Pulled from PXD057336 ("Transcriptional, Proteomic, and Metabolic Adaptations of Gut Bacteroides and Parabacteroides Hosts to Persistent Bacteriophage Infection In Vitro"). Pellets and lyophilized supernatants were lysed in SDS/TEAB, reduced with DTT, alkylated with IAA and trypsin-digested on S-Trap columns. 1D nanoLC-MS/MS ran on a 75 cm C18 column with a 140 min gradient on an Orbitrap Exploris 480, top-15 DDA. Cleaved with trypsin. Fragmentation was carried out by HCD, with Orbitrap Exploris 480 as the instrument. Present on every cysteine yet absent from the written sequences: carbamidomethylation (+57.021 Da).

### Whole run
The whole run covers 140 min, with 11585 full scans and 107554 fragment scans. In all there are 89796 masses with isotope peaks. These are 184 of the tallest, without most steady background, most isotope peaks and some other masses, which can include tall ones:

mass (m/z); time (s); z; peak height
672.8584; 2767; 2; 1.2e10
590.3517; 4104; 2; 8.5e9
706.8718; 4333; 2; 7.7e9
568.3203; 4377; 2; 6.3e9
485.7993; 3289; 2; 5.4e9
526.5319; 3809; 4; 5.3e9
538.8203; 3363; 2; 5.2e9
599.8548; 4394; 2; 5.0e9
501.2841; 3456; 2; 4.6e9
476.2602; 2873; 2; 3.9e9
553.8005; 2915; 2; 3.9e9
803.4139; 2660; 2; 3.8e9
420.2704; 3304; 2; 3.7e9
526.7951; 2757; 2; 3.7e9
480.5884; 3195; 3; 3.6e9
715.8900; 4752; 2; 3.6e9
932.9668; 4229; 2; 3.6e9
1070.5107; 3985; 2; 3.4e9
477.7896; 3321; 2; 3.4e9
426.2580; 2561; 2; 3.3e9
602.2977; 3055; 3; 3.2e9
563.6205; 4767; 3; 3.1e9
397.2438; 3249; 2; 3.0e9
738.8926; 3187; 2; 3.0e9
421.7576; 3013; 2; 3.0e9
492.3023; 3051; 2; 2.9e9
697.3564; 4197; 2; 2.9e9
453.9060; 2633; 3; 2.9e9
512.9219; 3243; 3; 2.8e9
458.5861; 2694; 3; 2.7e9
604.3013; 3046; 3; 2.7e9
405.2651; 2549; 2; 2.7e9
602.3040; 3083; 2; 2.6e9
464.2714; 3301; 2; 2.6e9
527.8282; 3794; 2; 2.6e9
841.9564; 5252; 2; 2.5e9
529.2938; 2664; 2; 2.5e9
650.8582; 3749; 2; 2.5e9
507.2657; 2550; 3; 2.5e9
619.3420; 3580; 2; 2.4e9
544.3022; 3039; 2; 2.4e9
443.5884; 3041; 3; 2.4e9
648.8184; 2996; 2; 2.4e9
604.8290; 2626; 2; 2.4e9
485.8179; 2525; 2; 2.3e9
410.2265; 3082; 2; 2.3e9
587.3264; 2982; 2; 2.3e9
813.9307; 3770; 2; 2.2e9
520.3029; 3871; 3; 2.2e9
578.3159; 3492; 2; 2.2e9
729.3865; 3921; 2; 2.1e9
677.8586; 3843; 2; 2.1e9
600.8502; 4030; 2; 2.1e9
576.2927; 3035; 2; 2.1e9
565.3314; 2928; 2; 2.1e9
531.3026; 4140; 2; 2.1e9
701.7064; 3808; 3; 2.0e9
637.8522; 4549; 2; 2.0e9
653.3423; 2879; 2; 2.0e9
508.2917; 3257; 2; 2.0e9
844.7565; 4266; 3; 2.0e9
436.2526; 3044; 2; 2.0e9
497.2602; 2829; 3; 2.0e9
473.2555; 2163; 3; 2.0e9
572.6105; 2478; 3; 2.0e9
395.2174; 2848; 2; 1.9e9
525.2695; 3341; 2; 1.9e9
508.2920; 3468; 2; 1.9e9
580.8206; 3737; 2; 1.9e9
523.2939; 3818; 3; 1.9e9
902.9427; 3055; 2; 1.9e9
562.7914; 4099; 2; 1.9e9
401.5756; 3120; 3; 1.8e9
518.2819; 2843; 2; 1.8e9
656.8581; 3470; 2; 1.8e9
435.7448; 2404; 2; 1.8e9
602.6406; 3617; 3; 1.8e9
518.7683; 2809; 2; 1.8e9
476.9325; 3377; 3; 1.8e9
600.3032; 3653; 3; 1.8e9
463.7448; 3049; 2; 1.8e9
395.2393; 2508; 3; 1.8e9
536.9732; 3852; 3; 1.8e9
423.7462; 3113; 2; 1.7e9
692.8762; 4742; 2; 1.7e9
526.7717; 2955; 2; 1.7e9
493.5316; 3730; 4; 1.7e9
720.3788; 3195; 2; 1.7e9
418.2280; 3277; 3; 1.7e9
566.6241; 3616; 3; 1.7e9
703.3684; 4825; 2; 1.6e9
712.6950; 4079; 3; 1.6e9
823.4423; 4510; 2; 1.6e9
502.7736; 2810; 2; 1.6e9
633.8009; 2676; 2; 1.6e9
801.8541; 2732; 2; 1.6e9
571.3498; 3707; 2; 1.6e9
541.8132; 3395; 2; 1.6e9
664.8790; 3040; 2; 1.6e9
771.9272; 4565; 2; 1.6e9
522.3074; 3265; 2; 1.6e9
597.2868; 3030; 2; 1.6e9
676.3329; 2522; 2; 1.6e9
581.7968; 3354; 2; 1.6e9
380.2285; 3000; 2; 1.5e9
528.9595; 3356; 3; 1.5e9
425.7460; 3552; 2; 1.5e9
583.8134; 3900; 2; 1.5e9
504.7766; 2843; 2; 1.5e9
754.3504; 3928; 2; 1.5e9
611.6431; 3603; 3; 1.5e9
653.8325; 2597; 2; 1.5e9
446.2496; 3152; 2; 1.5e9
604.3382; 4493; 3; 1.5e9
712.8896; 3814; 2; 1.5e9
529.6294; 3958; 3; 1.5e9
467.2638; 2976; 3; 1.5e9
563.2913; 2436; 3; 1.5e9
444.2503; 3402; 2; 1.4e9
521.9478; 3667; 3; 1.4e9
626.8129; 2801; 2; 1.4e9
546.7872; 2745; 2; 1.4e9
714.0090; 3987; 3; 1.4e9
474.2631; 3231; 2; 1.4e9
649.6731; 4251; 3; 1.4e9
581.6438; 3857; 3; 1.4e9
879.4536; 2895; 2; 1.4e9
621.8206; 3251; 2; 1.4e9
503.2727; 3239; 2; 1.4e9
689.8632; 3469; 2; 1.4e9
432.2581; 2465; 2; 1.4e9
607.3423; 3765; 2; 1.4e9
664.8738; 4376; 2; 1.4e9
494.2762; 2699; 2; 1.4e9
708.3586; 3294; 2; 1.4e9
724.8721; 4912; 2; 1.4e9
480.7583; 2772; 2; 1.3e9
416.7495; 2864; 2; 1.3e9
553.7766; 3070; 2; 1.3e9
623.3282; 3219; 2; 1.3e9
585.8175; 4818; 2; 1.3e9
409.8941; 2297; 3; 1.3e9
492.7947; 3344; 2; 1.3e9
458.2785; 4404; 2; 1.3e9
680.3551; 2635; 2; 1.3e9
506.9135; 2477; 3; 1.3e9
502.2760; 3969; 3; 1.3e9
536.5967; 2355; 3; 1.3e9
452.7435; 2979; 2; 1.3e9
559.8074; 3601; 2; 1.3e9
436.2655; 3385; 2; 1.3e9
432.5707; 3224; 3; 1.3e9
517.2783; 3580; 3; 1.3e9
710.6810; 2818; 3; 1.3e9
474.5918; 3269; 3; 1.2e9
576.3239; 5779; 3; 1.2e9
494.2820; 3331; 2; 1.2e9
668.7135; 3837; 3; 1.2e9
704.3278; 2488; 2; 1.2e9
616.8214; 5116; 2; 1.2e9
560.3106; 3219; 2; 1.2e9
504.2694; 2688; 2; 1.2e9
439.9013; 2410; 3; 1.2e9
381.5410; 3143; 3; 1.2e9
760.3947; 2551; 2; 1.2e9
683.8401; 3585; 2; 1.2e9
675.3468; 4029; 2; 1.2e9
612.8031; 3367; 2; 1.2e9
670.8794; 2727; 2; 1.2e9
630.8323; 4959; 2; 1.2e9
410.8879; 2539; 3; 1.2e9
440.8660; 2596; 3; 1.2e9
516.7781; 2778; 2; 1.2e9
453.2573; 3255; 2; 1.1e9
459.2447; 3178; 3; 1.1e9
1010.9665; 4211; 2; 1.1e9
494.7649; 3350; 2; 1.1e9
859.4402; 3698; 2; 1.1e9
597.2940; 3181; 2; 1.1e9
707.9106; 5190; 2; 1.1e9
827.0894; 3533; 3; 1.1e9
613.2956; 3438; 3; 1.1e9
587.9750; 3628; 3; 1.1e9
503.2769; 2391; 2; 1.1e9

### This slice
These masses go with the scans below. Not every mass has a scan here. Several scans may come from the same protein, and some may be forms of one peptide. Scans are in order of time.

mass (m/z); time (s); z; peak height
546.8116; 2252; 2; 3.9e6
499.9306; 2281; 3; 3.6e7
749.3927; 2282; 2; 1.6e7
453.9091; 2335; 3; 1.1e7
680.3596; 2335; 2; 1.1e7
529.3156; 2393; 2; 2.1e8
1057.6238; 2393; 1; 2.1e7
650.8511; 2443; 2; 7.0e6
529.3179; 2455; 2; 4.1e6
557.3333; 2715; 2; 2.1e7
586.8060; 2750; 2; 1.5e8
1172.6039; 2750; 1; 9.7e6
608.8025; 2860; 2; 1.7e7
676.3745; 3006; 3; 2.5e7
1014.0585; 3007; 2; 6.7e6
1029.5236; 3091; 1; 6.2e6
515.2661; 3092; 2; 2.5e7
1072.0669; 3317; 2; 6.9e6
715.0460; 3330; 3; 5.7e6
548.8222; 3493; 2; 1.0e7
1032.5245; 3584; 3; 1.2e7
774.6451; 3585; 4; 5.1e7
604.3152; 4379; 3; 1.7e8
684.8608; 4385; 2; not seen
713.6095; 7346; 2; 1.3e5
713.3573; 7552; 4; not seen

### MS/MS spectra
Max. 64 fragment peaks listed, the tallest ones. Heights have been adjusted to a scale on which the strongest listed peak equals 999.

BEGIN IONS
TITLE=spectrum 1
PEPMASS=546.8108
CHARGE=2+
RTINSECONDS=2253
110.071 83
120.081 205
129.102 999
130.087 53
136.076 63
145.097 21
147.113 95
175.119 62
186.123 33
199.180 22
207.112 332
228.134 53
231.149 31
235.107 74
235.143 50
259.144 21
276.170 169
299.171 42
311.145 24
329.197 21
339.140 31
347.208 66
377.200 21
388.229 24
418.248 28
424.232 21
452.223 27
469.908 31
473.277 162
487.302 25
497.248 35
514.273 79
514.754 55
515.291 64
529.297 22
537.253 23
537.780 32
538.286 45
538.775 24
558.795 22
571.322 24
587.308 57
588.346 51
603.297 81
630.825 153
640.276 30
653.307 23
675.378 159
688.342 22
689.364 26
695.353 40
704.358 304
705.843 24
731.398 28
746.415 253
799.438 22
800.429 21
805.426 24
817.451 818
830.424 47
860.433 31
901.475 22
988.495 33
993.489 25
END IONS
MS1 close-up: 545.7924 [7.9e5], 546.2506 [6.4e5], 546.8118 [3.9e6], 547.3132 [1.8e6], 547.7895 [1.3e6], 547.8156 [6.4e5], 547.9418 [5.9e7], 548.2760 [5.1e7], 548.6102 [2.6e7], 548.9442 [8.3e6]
Sequence: FKAASTVVNR
Probability correct: 99%
Fragment ions:
immonium F	120.081
y1	175.119
b2-NH3	259.144
b2	276.170
b3-H2O	329.197
b3	347.208
y3	388.229
b4	418.248
y9 2+	473.277
y4	487.302
y5-NH3	571.322
y5	588.346
y6	675.378
y7	746.415
y8-H2O	799.438
y8-NH3	800.429
y8	817.451
b9-NH3	901.475

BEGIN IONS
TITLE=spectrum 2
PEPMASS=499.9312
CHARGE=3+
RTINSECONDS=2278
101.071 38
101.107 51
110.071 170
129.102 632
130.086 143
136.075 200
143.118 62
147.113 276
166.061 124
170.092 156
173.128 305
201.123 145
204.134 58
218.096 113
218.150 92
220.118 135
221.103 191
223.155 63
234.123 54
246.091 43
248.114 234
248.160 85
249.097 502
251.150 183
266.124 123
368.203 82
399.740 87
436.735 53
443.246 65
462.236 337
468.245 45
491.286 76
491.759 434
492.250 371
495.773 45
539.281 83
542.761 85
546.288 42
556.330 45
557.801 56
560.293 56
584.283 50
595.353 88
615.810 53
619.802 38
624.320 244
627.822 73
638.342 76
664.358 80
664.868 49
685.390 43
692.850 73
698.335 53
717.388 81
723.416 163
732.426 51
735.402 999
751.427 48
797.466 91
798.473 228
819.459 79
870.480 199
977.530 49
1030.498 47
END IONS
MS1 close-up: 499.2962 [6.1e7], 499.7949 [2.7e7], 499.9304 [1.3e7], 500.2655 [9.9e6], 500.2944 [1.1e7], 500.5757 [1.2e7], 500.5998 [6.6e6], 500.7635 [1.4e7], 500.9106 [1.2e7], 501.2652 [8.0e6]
Sequence: LHQEFRDTGPVAK
Probability correct: 99%
Fragment ions:
immonium Q	101.071
immonium K	101.107
immonium H	110.071
y1-H2O	129.102
y1-NH3	130.086
y1	147.113
y2-NH3	201.123
y2	218.150
a2	223.155
b2	251.150
y12 3+	462.236
y9 2+	495.773
b9 2+	542.761
y10 2+	560.293
y11-NH3 2+	615.810
y11 2+	624.320
y12 2+	692.850
Probable co-eluting peptide: KFGAPHITK/2 at m/z 499.79, with y2 248.160, y5 595.353, b6 638.342, y7 723.416, b7 751.427, y8 870.480

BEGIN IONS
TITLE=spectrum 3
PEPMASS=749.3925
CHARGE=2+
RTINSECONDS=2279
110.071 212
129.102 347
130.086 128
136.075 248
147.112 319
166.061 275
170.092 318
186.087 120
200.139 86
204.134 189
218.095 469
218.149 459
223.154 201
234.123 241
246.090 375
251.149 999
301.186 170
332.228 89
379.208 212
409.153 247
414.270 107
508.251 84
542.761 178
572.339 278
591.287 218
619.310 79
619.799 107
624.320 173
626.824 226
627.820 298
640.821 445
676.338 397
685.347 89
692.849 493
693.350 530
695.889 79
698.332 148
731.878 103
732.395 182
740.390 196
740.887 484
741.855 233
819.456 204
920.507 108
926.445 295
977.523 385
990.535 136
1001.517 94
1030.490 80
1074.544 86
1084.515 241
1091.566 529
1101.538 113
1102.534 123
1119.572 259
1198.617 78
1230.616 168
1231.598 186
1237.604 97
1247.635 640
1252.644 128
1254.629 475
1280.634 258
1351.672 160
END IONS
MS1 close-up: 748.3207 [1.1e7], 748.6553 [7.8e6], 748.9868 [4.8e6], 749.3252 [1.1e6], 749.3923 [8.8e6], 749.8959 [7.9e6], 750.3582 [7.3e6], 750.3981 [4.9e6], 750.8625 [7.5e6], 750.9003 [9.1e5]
Same neutral mass as scan 2, in a different charge state and at about the same time. Shared peaks include that scan's b2, b9 2+, y1, y2, y11 2+ and y12 2+.
Sequence: LHQEFRDTGPVAK
Probability correct: 99%
Fragment ions:
immonium H	110.071
y1-H2O	129.102
y1-NH3	130.086
y1	147.112
y2-H2O	200.139
y2	218.149
a2	223.154
b2	251.149
b3	379.208
y4	414.270
b4	508.251
b9 2+	542.761
y6	572.339
b10 2+	591.287
y11 2+	624.320
b11 2+	640.821
b12 2+	676.338
y12 2+	692.849
y12 2+ 13C	693.350
precursor-H2O 2+	740.390
b7	926.445
y9	990.535
b9	1084.515
y10	1119.572
y11-NH3	1230.616
y11	1247.635
a11	1252.644
b11	1280.634
b12	1351.672
Probable co-eluting peptide: NMYNGTSGTELKGK/2 at m/z 750.36, with y2 204.134, b2 246.090, y3 332.228, b3 409.153, y8 819.456, y9 920.507, y10 977.523, y11 1091.566, y12 1254.629

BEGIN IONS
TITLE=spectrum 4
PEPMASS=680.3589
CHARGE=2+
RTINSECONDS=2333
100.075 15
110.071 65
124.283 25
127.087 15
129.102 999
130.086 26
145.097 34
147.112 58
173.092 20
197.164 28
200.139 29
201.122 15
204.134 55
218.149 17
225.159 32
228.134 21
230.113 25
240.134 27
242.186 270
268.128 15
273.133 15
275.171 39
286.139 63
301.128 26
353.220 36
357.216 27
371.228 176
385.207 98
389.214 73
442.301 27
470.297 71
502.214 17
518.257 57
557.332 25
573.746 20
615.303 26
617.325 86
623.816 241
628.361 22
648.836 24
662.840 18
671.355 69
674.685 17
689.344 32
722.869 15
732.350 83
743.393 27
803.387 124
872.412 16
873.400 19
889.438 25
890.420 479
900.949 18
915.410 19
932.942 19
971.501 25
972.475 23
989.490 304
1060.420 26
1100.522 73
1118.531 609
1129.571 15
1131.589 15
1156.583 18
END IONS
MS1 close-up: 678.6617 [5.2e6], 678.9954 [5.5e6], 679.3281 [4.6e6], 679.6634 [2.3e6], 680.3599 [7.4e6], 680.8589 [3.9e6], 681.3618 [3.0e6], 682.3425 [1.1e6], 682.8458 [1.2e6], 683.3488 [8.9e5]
Sequence: LKEVSADVENAGK
Probability correct: 99%
Fragment ions:
y1-H2O	129.102
y1-NH3	130.086
y1	147.112
y2	204.134
b2-NH3	225.159
b2	242.186
y3	275.171
internal-ADV	286.139
b3-H2O	353.220
b3	371.228
y4	389.214
a4	442.301
b4	470.297
y5	518.257
b5	557.332
y12-NH3 2+	615.303
y6	617.325
y12 2+	623.816
b6	628.361
precursor-H2O 2+	671.355
y7	732.350
b7	743.393
y8	803.387
y9-H2O	872.412
y9-NH3	873.400
y9	890.420
b9	971.501
y10	989.490
y11-H2O	1100.522
y11	1118.531
b11	1156.583

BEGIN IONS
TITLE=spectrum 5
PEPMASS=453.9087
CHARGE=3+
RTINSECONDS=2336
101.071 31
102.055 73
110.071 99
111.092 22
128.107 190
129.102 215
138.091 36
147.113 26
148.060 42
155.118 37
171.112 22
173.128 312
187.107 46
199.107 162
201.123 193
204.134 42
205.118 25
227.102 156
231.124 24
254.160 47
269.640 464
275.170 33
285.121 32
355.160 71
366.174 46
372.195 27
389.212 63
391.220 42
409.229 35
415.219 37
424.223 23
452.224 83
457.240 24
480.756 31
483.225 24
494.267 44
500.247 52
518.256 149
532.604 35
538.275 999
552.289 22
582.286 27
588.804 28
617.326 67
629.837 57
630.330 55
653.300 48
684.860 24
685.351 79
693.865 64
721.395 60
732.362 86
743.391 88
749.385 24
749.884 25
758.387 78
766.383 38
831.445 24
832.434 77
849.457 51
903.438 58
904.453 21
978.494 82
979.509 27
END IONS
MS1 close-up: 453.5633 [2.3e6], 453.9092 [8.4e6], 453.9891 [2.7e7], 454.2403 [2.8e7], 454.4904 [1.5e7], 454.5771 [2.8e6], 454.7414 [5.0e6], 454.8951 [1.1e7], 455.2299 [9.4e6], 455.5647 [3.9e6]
Same neutral mass as scan 4, in a different charge state and at about the same time. Recurring here: scan 4's b7, y1, y2, y3, y4, y5, y6 and y7.
Sequence: LKEVSADVENAGK
Probability correct: 90%
Fragment ions:
immonium E	102.055
y1-H2O	129.102
y3 2+	138.091
y1	147.113
y2-NH3	187.107
y2	204.134
y3	275.170
b7 2+	372.195
y4	389.212
y5-H2O	500.247
y5	518.256
y6	617.326
y7	732.362
b7	743.391
Probable co-eluting peptide: VTPEQGAVKHIDPRHE/4 at m/z 453.99, with y1 148.060, b2 201.123, y2 285.121, y4 538.275, y5 653.300, y6 766.383, y7 903.438

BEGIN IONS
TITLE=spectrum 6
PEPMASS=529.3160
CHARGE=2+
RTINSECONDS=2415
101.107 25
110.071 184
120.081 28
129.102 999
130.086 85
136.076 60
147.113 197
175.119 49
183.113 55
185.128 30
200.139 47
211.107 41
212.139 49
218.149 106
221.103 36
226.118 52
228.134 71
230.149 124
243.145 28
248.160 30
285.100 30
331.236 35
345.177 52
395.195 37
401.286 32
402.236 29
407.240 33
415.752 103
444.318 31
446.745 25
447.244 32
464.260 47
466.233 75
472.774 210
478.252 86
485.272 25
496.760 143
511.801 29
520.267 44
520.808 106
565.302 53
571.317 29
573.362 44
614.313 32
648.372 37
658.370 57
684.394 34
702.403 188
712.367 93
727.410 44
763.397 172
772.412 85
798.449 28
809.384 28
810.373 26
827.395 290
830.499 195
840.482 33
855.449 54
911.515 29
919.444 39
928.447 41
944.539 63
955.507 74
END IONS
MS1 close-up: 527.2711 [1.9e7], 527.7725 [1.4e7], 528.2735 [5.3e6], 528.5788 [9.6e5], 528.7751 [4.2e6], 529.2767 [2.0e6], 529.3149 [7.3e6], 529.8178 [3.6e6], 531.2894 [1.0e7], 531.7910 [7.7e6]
Sequence: LNKEEILAK
Probability correct: 99%
Fragment ions:
immonium K	101.107
y1-H2O	129.102
y1-NH3	130.086
y1	147.113
a2	200.139
b2-NH3	211.107
y2	218.149
b2	228.134
y3	331.236
y7-NH3 2+	407.240
y7 2+	415.752
y4	444.318
y8-NH3 2+	464.260
y8 2+	472.774
b4	485.272
precursor-NH3 2+	520.808
y5	573.362
b5	614.313
y6-H2O	684.394
y6	702.403
y7	830.499
b7	840.482
b8	911.515
y8	944.539
Probable co-eluting peptide: TKDFVAM(+15.99)TK/2 at m/z 528.77, with b2 230.149, y2 248.160, b3 345.177, y3 395.195, y4 466.233, y5 565.302, y6 712.367, b7 809.384, y7 827.395

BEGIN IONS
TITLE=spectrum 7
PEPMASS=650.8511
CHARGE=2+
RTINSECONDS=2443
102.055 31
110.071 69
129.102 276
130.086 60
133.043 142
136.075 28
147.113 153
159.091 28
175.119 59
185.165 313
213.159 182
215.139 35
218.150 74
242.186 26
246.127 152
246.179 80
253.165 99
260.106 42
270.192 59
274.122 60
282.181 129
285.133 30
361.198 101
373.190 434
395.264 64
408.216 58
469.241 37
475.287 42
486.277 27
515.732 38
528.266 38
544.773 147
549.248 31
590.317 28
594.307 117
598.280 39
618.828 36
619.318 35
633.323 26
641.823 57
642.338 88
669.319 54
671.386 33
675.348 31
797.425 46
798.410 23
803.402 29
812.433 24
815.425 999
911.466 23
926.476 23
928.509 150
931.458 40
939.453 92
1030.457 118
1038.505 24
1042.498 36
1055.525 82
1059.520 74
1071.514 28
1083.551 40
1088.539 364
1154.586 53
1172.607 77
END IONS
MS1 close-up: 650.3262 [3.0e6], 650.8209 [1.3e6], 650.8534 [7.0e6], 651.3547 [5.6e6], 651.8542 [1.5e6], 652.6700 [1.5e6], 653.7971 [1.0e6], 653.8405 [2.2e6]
Sequence: KLQQQWNEVK
Probability correct: 99%
Fragment ions:
immonium E	102.055
y1-H2O	129.102
y1-NH3	130.086
y1	147.113
immonium W	159.091
b2	242.186
y2	246.179
b8 2+	528.266
precursor-NH3 2+	642.338
y5	675.348
y6	803.402
b6	812.433
b7	926.476
y7	931.458
b8-NH3	1038.505
y8-NH3	1042.498
b8	1055.525
y8	1059.520
b9	1154.586
y9	1172.607
Probable co-eluting peptide: IVCIPQDKEAK/2 at m/z 650.85, with b2 213.159, y2 218.150, b3 373.190, y4 475.287, b4 486.277, y5 590.317, y7 815.425, y8 928.509, b9 1083.551, y9 1088.539

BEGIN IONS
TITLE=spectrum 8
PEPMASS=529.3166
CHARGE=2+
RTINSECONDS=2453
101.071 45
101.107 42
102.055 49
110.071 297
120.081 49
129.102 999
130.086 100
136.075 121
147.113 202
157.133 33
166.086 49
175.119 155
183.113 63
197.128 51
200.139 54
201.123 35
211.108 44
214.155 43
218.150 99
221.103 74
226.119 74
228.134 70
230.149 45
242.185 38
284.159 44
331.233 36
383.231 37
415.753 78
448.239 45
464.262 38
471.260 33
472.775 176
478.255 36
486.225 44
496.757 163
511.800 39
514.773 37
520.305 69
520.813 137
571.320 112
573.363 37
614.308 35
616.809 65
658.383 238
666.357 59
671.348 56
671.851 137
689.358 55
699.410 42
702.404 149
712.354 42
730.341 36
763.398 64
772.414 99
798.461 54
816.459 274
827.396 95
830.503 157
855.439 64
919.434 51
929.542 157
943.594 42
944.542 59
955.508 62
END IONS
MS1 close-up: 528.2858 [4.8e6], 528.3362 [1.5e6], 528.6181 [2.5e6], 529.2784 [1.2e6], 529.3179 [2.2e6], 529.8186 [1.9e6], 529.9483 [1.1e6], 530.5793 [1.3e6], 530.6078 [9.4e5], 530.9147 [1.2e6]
The same precursor as scan 6. The peaks in common include that scan's y2, y3, y5, y6, y7, y7 2+, y8 and y8 2+.
Sequence: LNKEEILAK
Probability correct: 99%
Fragment ions:
immonium K	101.107
immonium E	102.055
y1-H2O	129.102
y1-NH3	130.086
y1	147.113
a2	200.139
y2-NH3	201.123
b2-NH3	211.108
y2	218.150
b2	228.134
y3	331.233
y7 2+	415.753
y8-NH3 2+	464.262
y8 2+	472.775
y5	573.363
b5	614.308
y6	702.404
y7	830.503
y8	944.542

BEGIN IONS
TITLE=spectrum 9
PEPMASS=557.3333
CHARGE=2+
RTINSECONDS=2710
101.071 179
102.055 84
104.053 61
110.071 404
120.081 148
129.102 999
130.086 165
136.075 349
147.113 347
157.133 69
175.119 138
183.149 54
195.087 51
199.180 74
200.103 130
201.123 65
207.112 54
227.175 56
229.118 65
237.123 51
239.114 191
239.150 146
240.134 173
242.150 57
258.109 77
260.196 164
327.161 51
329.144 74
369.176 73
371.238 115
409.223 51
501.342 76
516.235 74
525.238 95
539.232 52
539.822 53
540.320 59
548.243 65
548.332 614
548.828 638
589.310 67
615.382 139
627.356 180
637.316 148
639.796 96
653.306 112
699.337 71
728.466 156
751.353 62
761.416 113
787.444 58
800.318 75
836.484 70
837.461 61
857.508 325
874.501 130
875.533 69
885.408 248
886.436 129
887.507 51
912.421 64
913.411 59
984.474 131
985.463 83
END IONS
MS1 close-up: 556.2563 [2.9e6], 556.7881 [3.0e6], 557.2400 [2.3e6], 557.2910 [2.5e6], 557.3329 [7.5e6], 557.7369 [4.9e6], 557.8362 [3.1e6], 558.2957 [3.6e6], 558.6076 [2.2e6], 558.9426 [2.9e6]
Sequence: QKELNLQIK
Probability correct: 99%
Fragment ions:
a1	101.071
immonium E	102.055
y1-H2O	129.102
y1-NH3	130.086
y1	147.113
b2-H2O	239.150
b2-NH3	240.134
y2	260.196
b3-NH3	369.176
y4	501.342
precursor-H2O 2+	548.332
y5	615.382
y6	728.466
y7	857.508

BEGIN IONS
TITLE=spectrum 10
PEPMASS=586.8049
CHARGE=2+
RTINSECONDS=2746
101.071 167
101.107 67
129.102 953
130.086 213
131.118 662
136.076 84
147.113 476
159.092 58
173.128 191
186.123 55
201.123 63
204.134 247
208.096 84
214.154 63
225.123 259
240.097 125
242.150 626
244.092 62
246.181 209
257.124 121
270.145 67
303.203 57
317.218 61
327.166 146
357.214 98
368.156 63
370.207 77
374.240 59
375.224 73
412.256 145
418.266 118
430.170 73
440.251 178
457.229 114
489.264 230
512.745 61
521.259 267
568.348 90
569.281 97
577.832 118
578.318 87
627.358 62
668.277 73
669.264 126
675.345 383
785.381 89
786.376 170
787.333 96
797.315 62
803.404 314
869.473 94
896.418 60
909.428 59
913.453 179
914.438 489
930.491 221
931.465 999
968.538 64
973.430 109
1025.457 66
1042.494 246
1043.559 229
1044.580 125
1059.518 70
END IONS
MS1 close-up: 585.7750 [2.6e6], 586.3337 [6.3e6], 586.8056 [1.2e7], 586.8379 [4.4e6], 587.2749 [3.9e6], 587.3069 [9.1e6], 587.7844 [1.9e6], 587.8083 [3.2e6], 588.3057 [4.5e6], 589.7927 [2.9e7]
Relative to scan 7, this peptide measures about 128.09 Da lighter. Recurring here: scan 7's y1, y2, y5, y6, y7 and y8.
Sequence: LQQQWNEVK
Probability correct: 99%
Fragment ions:
immonium Q	101.071
immonium K	101.107
y1-H2O	129.102
y1-NH3	130.086
y1	147.113
immonium W	159.092
a2	214.154
b2-NH3	225.123
b2	242.150
internal-NE	244.092
y2	246.181
internal-QQ	257.124
y3-H2O	357.214
b3	370.207
y3	375.224
internal-WNE	430.170
y7-H2O 2+	457.229
y4	489.264
y8-H2O 2+	521.259
y5	675.345
y6-NH3	786.376
y6	803.404
b7-H2O	909.428
y7-H2O	913.453
y7-NH3	914.438
y7	931.465
y8-NH3	1042.494
y8	1059.518
Probable co-eluting peptide: KLDEAIQAVGK/2 at m/z 586.34, with y2 204.134, y3 303.203, y4 374.240, b8 869.473, y9 930.491, b9 968.538

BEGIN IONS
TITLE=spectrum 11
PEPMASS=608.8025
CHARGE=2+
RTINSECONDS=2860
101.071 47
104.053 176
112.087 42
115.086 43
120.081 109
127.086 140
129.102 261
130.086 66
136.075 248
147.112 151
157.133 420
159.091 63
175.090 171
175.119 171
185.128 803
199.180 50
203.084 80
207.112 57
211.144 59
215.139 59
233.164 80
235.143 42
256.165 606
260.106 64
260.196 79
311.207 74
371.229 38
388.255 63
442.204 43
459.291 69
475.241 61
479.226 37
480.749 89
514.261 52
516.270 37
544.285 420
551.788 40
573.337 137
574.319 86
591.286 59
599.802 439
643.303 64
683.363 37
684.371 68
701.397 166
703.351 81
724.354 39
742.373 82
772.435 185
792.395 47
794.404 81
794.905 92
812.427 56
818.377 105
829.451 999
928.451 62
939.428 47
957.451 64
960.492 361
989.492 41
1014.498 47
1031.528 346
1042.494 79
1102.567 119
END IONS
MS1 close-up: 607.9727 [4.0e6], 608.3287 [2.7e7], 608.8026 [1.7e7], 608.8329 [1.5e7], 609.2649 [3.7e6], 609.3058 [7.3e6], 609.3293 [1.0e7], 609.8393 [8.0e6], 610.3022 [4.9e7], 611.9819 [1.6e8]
Sequence: ELRDEVWNR
Probability correct: 90%
Fragment ions:
immonium R-NH3	112.087
immonium W	159.091
y1	175.119
a2	215.139
y3	475.241
y7-NH3 2+	479.226
b4	514.261
y8 2+	544.285
precursor-H2O 2+	599.802
b5	643.303
y5	703.351
b6	742.373
y6	818.377
b7	928.451
y7-NH3	957.451
a8	1014.498
b8	1042.494
Probable co-eluting peptide: LAAMGAQNAQLK/2 at m/z 608.33, with y1 147.112, b2 185.128, b3 256.165, y2 260.196, y3 388.255, y4 459.291, y5 573.337, y6 701.397, y7 772.435, y8 829.451, y9 960.492, y10 1031.528, y11 1102.567

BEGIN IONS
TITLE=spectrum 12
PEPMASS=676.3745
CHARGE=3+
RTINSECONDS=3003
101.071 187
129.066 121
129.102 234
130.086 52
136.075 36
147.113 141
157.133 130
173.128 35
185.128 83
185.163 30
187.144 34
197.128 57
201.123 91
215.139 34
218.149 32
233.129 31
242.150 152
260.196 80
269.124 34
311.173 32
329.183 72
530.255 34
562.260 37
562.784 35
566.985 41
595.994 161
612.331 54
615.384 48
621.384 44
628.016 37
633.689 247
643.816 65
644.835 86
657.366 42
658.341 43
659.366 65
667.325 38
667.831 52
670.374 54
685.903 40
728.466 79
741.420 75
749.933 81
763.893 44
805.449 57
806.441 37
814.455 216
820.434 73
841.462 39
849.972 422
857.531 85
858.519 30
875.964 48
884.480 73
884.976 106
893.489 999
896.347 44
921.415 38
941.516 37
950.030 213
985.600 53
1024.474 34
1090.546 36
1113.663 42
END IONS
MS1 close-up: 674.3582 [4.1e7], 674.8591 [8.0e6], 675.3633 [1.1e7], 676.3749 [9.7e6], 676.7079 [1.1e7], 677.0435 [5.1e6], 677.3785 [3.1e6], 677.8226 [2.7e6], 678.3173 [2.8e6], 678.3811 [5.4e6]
Compared with scan 9, the neutral mass is about 913.45 Da heavier. Recurring here: that scan's y1, y2, y5 and y6.
Sequence: GALSAEQEKQKELNLQIK
Probability correct: 99%
Fragment ions:
a2	101.071
b2	129.066
y1-H2O	129.102
y1-NH3	130.086
y1	147.113
internal-AL-CO	157.133
internal-LS-CO	173.128
internal-AL	185.128
internal-LS	201.123
b3	242.150
y2	260.196
b4-H2O	311.173
b4	329.183
y15 3+	595.994
y5	615.384
y10 2+	621.384
y16 3+	633.689
y17 3+	657.366
precursor-H2O 3+	670.374
y11 2+	685.903
y6	728.466
y12-NH3 2+	741.420
y12 2+	749.933
b14 2+	763.893
y13-H2O 2+	805.449
y13 2+	814.455
b15 2+	820.434
y14-NH3 2+	841.462
y14 2+	849.972
y15-NH3 2+	884.976
y15 2+	893.489
y16-NH3 2+	941.516
y16 2+	950.030
y8	985.600
y9	1113.663

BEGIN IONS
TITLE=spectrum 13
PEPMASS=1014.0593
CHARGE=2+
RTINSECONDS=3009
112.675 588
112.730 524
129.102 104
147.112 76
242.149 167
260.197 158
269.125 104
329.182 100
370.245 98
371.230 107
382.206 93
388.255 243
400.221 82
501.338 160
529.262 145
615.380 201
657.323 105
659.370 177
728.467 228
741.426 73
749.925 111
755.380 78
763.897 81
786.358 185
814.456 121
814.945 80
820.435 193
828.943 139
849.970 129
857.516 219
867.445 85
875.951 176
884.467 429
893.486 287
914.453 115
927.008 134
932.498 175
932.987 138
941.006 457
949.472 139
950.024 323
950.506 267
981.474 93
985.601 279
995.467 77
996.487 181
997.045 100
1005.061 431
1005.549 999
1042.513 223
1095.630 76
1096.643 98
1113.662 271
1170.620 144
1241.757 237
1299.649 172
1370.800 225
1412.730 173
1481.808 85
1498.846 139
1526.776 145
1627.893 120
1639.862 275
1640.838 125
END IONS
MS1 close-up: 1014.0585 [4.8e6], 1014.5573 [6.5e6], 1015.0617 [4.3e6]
The same neutral mass as scan 12, at another charge and at about the same time. The peaks in common include that scan's y6, y8, y9, y12 2+, y13 2+, y14 2+, y15 2+ and y16 2+.
Sequence: GALSAEQEKQKELNLQIK
Probability correct: 99%
Fragment ions:
y1-H2O	129.102
y1	147.112
b3	242.149
y2	260.197
b4	329.182
y3-H2O	370.245
y3-NH3	371.230
b5-H2O	382.206
y3	388.255
b5	400.221
y4	501.338
b6	529.262
y5	615.380
b7	657.323
y6	728.467
y12-NH3 2+	741.426
y12 2+	749.925
b14-NH3 2+	755.380
b14 2+	763.897
b8	786.358
y13 2+	814.456
b15 2+	820.435
y14 2+	849.970
y7	857.516
b16-NH3 2+	875.951
b16 2+	884.467
y15 2+	893.486
b9	914.453
b17-NH3 2+	932.498
b17 2+	941.006
y16 2+	950.024
y8	985.601
precursor-H2O 2+	1005.061
precursor-NH3 2+	1005.549
b10	1042.513
y9-NH3	1096.643
y9	1113.662
b11	1170.620
y10	1241.757
b12	1299.649
y11	1370.800
b13	1412.730
y12	1498.846
b14	1526.776
y13	1627.893
b15	1639.862

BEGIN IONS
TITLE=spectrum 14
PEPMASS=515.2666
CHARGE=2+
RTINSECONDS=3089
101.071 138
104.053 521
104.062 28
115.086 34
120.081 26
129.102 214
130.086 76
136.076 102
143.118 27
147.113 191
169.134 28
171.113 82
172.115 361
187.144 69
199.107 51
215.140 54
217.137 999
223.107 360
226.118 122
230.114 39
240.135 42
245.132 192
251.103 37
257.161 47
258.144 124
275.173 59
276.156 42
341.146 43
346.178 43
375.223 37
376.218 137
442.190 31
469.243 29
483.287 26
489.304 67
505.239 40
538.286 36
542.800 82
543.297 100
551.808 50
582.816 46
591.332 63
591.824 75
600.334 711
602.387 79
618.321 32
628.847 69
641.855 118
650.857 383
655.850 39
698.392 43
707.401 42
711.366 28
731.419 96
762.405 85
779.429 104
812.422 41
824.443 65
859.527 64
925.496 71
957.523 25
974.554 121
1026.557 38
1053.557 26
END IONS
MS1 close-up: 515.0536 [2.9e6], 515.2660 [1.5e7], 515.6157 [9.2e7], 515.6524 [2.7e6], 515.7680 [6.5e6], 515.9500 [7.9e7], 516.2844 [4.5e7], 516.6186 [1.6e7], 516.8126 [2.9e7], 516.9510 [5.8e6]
Sequence: SYQLYVEK
Probability correct: 99%
Fragment ions:
immonium Q	101.071
y1-H2O	129.102
y1-NH3	130.086
immonium Y	136.076
y1	147.113
a2	223.107
b2	251.103
y2-H2O	258.144
y2	276.156
y3	375.223
y4	538.286
y6-NH3	762.405
y6	779.429
Probable co-eluting peptide: MITPQDKELLTQK/3 at m/z 515.62, with b2 245.132, y2 275.173, b3 346.178, y3 376.218, y4 489.304, y5 602.387, y7 859.527, y8 974.554

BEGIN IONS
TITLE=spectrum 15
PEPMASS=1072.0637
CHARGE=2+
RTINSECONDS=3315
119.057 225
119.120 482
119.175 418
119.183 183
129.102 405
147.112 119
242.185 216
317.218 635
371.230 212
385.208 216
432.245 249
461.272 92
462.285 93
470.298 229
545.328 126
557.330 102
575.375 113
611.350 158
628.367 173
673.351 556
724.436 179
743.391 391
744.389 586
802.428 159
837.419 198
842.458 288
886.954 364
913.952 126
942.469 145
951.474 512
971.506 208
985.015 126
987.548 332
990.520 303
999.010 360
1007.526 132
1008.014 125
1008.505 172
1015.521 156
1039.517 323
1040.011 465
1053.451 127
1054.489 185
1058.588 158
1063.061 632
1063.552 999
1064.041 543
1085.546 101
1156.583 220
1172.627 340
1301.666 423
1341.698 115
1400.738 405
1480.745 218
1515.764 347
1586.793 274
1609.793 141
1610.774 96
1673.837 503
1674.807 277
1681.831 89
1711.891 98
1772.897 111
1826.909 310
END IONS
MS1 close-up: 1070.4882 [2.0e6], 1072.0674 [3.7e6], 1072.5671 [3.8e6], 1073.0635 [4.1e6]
Compared with scan 5, this peptide measures about 783.41 Da heavier. Recurring here: that scan's b7 and y1. Shifted by that mass: that scan's y2 to 987.548 (y9 here), y3 to 1058.588 (y10 here), y4 to 1172.627 (y11 here), y5 to 1301.666 (y12 here), y6 to 1400.738 (y13 here).
Sequence: LKEVSADVENAGKQEIDGLK
Probability correct: 99%
Fragment ions:
y1-H2O	129.102
y1	147.112
b2	242.185
y3	317.218
b3	371.230
y4	432.245
b4	470.298
y5	545.328
b5	557.330
b6	628.367
b7	743.391
y7	802.428
y16 2+	837.419
b8	842.458
y17 2+	886.954
b17 2+	913.952
b18 2+	942.469
y18 2+	951.474
b9	971.506
y9	987.548
b19 2+	999.010
y19 2+	1015.521
y10	1058.588
precursor-H2O 2+	1063.061
precursor-NH3 2+	1063.552
b10	1085.546
b11	1156.583
y11	1172.627
y12	1301.666
b13	1341.698
y13	1400.738
y14	1515.764
y15	1586.793
y16	1673.837
b16	1711.891
y17	1772.897
b17	1826.909
Probable co-eluting peptide: VSGM(+15.99)AAEGGNYVFVAPDKEGK/2 at m/z 1071.51, with y4 461.272, y6 673.351, y7 744.389, y9 990.520, y14 1480.745, y15 1609.793

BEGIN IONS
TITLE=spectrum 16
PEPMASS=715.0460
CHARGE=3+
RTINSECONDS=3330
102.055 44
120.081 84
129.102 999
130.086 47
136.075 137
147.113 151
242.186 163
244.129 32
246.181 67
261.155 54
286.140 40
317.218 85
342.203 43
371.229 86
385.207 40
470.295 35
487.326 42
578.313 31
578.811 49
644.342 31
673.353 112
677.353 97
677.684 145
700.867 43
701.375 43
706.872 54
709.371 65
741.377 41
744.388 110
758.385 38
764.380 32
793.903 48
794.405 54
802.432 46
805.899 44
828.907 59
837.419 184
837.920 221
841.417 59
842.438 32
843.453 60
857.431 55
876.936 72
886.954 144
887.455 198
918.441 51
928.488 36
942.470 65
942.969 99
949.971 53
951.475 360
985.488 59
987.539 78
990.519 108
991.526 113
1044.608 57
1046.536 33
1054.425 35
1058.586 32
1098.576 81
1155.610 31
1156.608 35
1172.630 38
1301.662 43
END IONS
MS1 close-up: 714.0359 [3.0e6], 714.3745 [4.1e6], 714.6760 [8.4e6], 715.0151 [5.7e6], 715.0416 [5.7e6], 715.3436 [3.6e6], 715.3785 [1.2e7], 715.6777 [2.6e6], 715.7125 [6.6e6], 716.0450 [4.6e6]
Same neutral mass as scan 15, at another charge and at about the same time. Shared peaks include scan 15's y7, y9, y10, y11, y12, y16 2+, y17 2+ and y18 2+.
Sequence: LKEVSADVENAGKQEIDGLK
Probability correct: 99%
Fragment ions:
immonium E	102.055
y1-H2O	129.102
y1-NH3	130.086
y1	147.113
b2	242.186
internal-ADV	286.140
y3	317.218
b3	371.229
b4	470.295
y19 3+	677.353
y19 3+ 13C	677.684
y13 2+	700.867
precursor-NH3 3+	709.371
y14 2+	758.385
y15 2+	793.903
y15 2+ 13C	794.405
y7	802.432
y16-NH3 2+	828.907
y16 2+	837.419
y16 2+ 13C	837.920
y17 2+	886.954
y17 2+ 13C	887.455
b18 2+	942.470
y18-NH3 2+	942.969
y18 2+	951.475
y9	987.539
y10	1058.586
y11	1172.630
y12	1301.662
Probable co-eluting peptide: VSGM(+15.99)AAEGGNYVFVAPDKEGK/3 at m/z 714.67, with b3 244.129, y6 673.353, y7 744.388, y8 843.453, y9 990.519

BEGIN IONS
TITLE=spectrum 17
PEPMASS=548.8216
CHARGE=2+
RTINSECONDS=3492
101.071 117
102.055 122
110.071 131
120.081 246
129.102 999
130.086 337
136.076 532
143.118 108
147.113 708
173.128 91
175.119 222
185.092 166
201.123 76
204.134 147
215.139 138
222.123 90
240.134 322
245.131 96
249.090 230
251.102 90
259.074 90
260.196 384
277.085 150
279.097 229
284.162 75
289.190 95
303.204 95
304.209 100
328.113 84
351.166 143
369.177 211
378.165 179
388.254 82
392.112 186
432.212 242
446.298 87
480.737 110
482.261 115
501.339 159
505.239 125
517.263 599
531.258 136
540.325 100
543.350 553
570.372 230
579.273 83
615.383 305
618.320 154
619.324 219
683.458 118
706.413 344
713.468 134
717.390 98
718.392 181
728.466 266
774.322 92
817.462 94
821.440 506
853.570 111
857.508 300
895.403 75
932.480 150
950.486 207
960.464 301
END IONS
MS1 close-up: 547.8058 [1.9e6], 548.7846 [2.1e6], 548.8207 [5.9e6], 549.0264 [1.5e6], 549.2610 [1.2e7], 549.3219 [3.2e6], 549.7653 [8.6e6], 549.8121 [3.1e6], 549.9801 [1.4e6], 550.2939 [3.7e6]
Against scan 9, this peptide measures about 17.02 Da lighter. The peaks in common include that scan's y1, y2, y4, y5, y6 and y7.
Sequence: (-17.03)-QKELNLQIK
Probability correct: 99%
Fragment ions:
immonium Q	101.071
immonium E	102.055
y1-H2O	129.102
y1-NH3	130.086
y1	147.113
b2-H2O	222.123
b2	240.134
y2	260.196
b3-H2O	351.166
b3	369.177
y3	388.254
b4	482.261
y4	501.339
b5-NH3	579.273
y5	615.383
y6	728.466
y7	857.508
Probable co-eluting peptide: M(+15.99)EDYPSVLK/2 at m/z 549.26, with b2 277.085, b3 392.112, y4 446.298, y5 543.350, y6 706.413, y7 821.440, y8 950.486

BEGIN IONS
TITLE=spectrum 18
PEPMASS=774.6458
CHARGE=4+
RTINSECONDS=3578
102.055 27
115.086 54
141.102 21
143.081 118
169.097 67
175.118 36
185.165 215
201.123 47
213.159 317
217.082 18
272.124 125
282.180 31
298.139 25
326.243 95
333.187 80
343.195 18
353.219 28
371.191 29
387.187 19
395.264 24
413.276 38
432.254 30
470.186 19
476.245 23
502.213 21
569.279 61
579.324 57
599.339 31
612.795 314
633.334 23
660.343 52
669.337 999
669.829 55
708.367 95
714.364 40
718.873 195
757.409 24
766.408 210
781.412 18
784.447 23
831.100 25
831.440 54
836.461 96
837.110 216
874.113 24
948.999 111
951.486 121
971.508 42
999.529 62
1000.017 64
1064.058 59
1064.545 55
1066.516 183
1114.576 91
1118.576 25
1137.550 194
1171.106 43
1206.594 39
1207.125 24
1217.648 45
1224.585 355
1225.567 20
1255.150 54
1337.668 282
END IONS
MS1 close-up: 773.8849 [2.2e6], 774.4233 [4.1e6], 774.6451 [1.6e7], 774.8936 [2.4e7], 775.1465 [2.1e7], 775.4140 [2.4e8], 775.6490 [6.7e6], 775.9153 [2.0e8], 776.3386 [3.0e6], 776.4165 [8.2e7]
Sequence: AAEVSEPALTETPAEEATKEEKPVEAIQK
Probability correct: 90%
Fragment ions:
immonium E	102.055
a2	115.086
b2	143.081
b3	272.124
a4	343.195
b4	371.191
y7	784.447
y23 3+	837.110
y17 2+	948.999
b10-H2O	951.486
y18 2+	999.529
y19 2+	1064.058
y20 2+	1114.576
y21 2+	1171.106
y23 2+	1255.150
Probable co-eluting peptide: LVLSADDKEFVGTR/2 at m/z 775.41, with y1 175.118, b2 213.159, b3 326.243, y3 333.187, b4 413.276, y4 432.254, y5 579.324, b6 599.339, y6 708.367, b7 714.364, y7 836.461, b9 971.508, y9 1066.516, b10 1118.576, y10 1137.550, b11 1217.648, y11 1224.585, y12 1337.668

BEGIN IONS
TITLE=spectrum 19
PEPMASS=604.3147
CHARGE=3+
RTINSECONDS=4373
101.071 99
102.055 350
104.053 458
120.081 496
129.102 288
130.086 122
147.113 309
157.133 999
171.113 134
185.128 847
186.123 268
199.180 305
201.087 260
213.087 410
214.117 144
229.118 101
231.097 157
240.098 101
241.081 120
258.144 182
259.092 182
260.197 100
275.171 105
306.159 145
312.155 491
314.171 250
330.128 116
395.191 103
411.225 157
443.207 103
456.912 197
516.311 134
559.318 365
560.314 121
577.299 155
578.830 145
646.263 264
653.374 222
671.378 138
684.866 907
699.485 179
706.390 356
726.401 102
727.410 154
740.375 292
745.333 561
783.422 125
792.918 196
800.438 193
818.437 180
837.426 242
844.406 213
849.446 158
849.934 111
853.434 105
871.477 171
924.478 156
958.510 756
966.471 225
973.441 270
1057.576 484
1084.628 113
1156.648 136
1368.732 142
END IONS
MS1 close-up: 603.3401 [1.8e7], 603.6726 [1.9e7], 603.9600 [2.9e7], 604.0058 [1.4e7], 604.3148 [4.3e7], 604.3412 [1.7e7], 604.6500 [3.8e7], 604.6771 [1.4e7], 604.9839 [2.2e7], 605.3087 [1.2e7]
Sequence: LAEEPDVVSAFHQLQK
Probability correct: 99%
Fragment ions:
immonium Q	101.071
immonium E	102.055
immonium F	120.081
y1-H2O	129.102
y1-NH3	130.086
y1	147.113
a2	157.133
b2	185.128
internal-AE	201.087
internal-PD	213.087
internal-EE-CO	231.097
internal-EE-H2O	241.081
y2-NH3	258.144
internal-EE	259.092
y2	275.171
internal-PDV	312.155
b3	314.171
internal-AEE	330.128
internal-PDVV	411.225
b4	443.207
y4	516.311
y10 2+	578.830
y5	653.374
y12 2+	684.866
y13-H2O 2+	740.375
y6-NH3	783.422
y6	800.438
b8	853.434
y7	871.477
y8	958.510
y9	1057.576
y10	1156.648
y12	1368.732
Probable co-eluting peptide: KGESEDVVEMFGNQLK/3 at m/z 603.96, with b2 186.123, y2 260.197, y5 559.318, b6 646.263, y6 706.390, b7 745.333, y7 837.426, b8 844.406, y8 966.471, b9 973.441

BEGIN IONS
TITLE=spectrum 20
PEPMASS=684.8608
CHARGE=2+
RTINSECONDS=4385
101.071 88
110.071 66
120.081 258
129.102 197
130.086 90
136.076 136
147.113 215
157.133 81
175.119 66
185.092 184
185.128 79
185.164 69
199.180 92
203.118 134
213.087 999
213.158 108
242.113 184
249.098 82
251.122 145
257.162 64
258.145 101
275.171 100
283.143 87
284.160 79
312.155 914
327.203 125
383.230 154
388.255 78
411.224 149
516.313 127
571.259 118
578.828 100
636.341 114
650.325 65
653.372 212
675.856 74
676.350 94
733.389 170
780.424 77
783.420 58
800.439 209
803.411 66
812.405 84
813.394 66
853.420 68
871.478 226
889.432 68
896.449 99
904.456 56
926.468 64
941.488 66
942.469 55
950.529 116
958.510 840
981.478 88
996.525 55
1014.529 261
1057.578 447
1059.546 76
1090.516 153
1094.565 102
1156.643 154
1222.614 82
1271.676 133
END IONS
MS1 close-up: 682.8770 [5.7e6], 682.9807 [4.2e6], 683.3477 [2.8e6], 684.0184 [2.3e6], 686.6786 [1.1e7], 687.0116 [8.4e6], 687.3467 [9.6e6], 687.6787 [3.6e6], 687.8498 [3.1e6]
Relative to scan 19, this peptide measures about 442.22 Da lighter. The peaks in common include scan 19's y4, y5, y6, y7, y8, y9, y10 and y10 2+. Moved by the same mass: scan 19's b8 to 411.224 (b4 here).
Sequence: PDVVSAFHQLQK
Probability correct: 90%
Fragment ions:
immonium Q	101.071
immonium H	110.071
immonium F	120.081
y1-H2O	129.102
y1-NH3	130.086
y1	147.113
a2	185.092
b2	213.087
y2-H2O	257.162
y2-NH3	258.145
y2	275.171
a3	284.160
b3	312.155
a4	383.230
y3	388.255
b4	411.224
y4	516.313
y10 2+	578.828
y11 2+	636.341
y5	653.372
precursor-H2O 2+	675.856
precursor-NH3 2+	676.350
y6-NH3	783.420
y6	800.439
b8	853.420
y7	871.478
y8-NH3	941.488
y8	958.510
b9	981.478
y9	1057.578
b10	1094.565
y10	1156.643
b11	1222.614
y11	1271.676

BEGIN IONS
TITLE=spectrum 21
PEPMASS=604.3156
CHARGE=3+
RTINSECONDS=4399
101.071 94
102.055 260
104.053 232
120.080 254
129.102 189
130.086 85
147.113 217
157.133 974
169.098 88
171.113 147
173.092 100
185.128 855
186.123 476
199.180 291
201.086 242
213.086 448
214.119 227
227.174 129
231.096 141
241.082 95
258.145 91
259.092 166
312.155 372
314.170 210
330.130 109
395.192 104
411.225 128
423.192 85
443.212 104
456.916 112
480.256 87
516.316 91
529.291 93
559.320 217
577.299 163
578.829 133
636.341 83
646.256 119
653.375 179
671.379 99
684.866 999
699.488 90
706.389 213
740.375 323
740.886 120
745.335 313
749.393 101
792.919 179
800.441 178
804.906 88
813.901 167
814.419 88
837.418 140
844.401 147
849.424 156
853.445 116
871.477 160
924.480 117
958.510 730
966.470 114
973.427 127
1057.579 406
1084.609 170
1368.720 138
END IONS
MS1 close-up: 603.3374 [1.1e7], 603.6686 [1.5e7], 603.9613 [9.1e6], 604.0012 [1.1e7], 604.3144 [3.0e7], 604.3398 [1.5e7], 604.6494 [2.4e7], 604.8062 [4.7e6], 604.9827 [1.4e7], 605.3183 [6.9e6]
Same precursor as scan 19 and at about the same time. The peaks in common include that scan's y5, y6, y7, y8, y9, y10 2+, y12 and y12 2+.
Sequence: LAEEPDVVSAFHQLQK
Probability correct: 99%
Fragment ions:
immonium Q	101.071
immonium E	102.055
immonium F	120.080
y1-H2O	129.102
y1-NH3	130.086
y1	147.113
a2	157.133
internal-AE-CO	173.092
b2	185.128
internal-AE	201.086
internal-PD	213.086
internal-EE-CO	231.096
internal-EE-H2O	241.082
y2-NH3	258.145
internal-EE	259.092
internal-PDV	312.155
b3	314.170
internal-AEE	330.130
internal-PDVV	411.225
b4	443.212
y4	516.316
y9 2+	529.291
y10 2+	578.829
y11 2+	636.341
y5	653.375
y12 2+	684.866
y13-H2O 2+	740.375
y13 2+	749.393
y6	800.441
y14-H2O 2+	804.906
y14 2+	813.901
y15 2+	849.424
y7	871.477
y8	958.510
y9	1057.579
y12	1368.720
Probable co-eluting peptide: KGESEDVVEMFGNQLK/3 at m/z 603.96, with b2 186.123, y5 559.320, y6 706.389, b7 745.335, b8 844.401, y8 966.470

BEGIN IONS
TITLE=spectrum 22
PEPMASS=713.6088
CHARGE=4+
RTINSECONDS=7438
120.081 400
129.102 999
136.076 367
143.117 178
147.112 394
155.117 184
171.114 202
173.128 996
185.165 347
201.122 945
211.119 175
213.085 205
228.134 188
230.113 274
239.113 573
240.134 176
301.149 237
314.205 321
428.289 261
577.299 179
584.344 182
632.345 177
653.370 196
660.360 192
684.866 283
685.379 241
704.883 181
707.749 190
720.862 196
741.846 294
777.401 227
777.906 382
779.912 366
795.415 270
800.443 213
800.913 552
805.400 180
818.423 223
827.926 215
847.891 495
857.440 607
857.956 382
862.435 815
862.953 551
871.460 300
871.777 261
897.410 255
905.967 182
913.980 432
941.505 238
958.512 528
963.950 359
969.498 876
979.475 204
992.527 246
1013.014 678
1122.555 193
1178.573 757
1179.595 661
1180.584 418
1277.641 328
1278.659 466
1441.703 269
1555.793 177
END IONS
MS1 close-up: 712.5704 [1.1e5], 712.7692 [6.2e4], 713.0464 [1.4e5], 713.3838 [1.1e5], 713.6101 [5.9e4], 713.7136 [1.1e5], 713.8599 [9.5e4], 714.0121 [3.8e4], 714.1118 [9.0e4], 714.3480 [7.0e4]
Sequence: THLCEAAEKLAEEPDVVSAFHQLQK via the M+1 peak
Probability correct: 90%
Fragment ions:
immonium F	120.081
y1-H2O	129.102
y1	147.112
a2	211.119
b2	239.113
y5	653.370
y12 2+	684.866
b13 2+	741.846
y6	800.443
y14-NH3 2+	805.400
b15 2+	847.891
b16 2+	897.410
y16 2+	905.967
y8	958.512

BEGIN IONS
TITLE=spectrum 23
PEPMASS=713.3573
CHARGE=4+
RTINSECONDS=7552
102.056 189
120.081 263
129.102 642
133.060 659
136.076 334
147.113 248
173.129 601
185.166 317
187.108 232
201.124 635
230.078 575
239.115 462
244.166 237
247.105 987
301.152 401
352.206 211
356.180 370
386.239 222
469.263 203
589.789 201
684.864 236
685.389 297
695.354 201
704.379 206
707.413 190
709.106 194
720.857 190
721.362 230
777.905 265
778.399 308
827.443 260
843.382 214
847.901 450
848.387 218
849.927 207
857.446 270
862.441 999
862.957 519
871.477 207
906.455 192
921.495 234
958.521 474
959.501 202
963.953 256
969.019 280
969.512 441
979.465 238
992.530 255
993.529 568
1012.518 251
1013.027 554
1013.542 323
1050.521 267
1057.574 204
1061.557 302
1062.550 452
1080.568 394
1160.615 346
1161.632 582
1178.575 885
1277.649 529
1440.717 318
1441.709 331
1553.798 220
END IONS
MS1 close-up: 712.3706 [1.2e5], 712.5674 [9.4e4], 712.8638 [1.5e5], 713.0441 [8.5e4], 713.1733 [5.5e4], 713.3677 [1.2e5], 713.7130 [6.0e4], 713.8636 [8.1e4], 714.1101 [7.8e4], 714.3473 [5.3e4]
Relative to scan 21, this peptide measures about 1039.48 Da heavier. Shared peaks include that scan's y1, y7, y8, y9 and y12 2+.
Sequence: THLCEAAEKLAEEPDVVSAFHQLQK
Probability correct: 90%
Fragment ions:
immonium E	102.056
immonium F	120.081
y1-H2O	129.102
y1	147.113
b2	239.115
y12 2+	684.864
precursor-NH3 4+	709.106
b15 2+	847.901
y7	871.477
y8	958.521
y9	1057.574
y19-NH3 2+	1061.557

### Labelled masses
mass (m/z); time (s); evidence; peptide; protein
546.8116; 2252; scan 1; FKAASTVVNR; DUF349 domain-containing protein (A0A3E4I2I1)
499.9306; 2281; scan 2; LHQEFRDTGPVAK; DUF349 domain-containing protein (A0A3E4I2I1)
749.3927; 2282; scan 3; LHQEFRDTGPVAK; DUF349 domain-containing protein (A0A3E4I2I1)
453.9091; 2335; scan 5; LKEVSADVENAGK; DUF349 domain-containing protein (A0A3E4I2I1)
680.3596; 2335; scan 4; LKEVSADVENAGK; DUF349 domain-containing protein (A0A3E4I2I1)
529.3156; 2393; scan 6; LNKEEILAK; DUF349 domain-containing protein (A0A3E4I2I1)
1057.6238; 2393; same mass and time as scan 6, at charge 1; LNKEEILAK; DUF349 domain-containing protein (A0A3E4I2I1)
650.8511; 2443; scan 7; KLQQQWNEVK; DUF349 domain-containing protein (A0A3E4I2I1)
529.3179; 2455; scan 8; LNKEEILAK; DUF349 domain-containing protein (A0A3E4I2I1)
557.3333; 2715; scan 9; QKELNLQIK; DUF349 domain-containing protein (A0A3E4I2I1)
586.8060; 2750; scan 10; LQQQWNEVK; DUF349 domain-containing protein (A0A3E4I2I1)
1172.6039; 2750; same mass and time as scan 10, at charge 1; LQQQWNEVK; DUF349 domain-containing protein (A0A3E4I2I1)
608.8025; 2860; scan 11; ELRDEVWNR; DUF349 domain-containing protein (A0A3E4I2I1)
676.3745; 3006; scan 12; GALSAEQEKQKELNLQIK; DUF349 domain-containing protein (A0A3E4I2I1)
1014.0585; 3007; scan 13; GALSAEQEKQKELNLQIK; DUF349 domain-containing protein (A0A3E4I2I1)
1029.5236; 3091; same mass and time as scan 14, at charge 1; SYQLYVEK; DUF349 domain-containing protein (A0A3E4I2I1)
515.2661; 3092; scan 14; SYQLYVEK; DUF349 domain-containing protein (A0A3E4I2I1)
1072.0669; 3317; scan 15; LKEVSADVENAGKQEIDGLK; DUF349 domain-containing protein (A0A3E4I2I1)
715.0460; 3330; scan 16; LKEVSADVENAGKQEIDGLK; DUF349 domain-containing protein (A0A3E4I2I1)
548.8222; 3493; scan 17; (-17.03)-QKELNLQIK; DUF349 domain-containing protein (A0A3E4I2I1)
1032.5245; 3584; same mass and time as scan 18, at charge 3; AAEVSEPALTETPAEEATKEEKPVEAIQK; DUF349 domain-containing protein (A0A3E4I2I1)
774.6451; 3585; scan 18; AAEVSEPALTETPAEEATKEEKPVEAIQK; DUF349 domain-containing protein (A0A3E4I2I1)
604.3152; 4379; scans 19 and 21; LAEEPDVVSAFHQLQK; DUF349 domain-containing protein (A0A3E4I2I1)
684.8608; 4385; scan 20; PDVVSAFHQLQK; DUF349 domain-containing protein (A0A3E4I2I1)
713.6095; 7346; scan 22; THLCEAAEKLAEEPDVVSAFHQLQK via the M+1 peak; DUF349 domain-containing protein (A0A3E4I2I1)
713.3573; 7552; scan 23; THLCEAAEKLAEEPDVVSAFHQLQK; DUF349 domain-containing protein (A0A3E4I2I1)

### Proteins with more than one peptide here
- Scans 1, 2, 3, 4, 5, 6, 7, 8, 9, 10, 11, 12, 13, 14, 15, 16, 17, 18, 19, 20, 21, 22 and 23: 15 peptides of DUF349 domain-containing protein (DWX27_23765, A0A3E4I2I1, Bacteroides intestinalis). These scans cover residues 22-79, 130-147, 173-182, 195-202 and 226-282 of its 618 residues.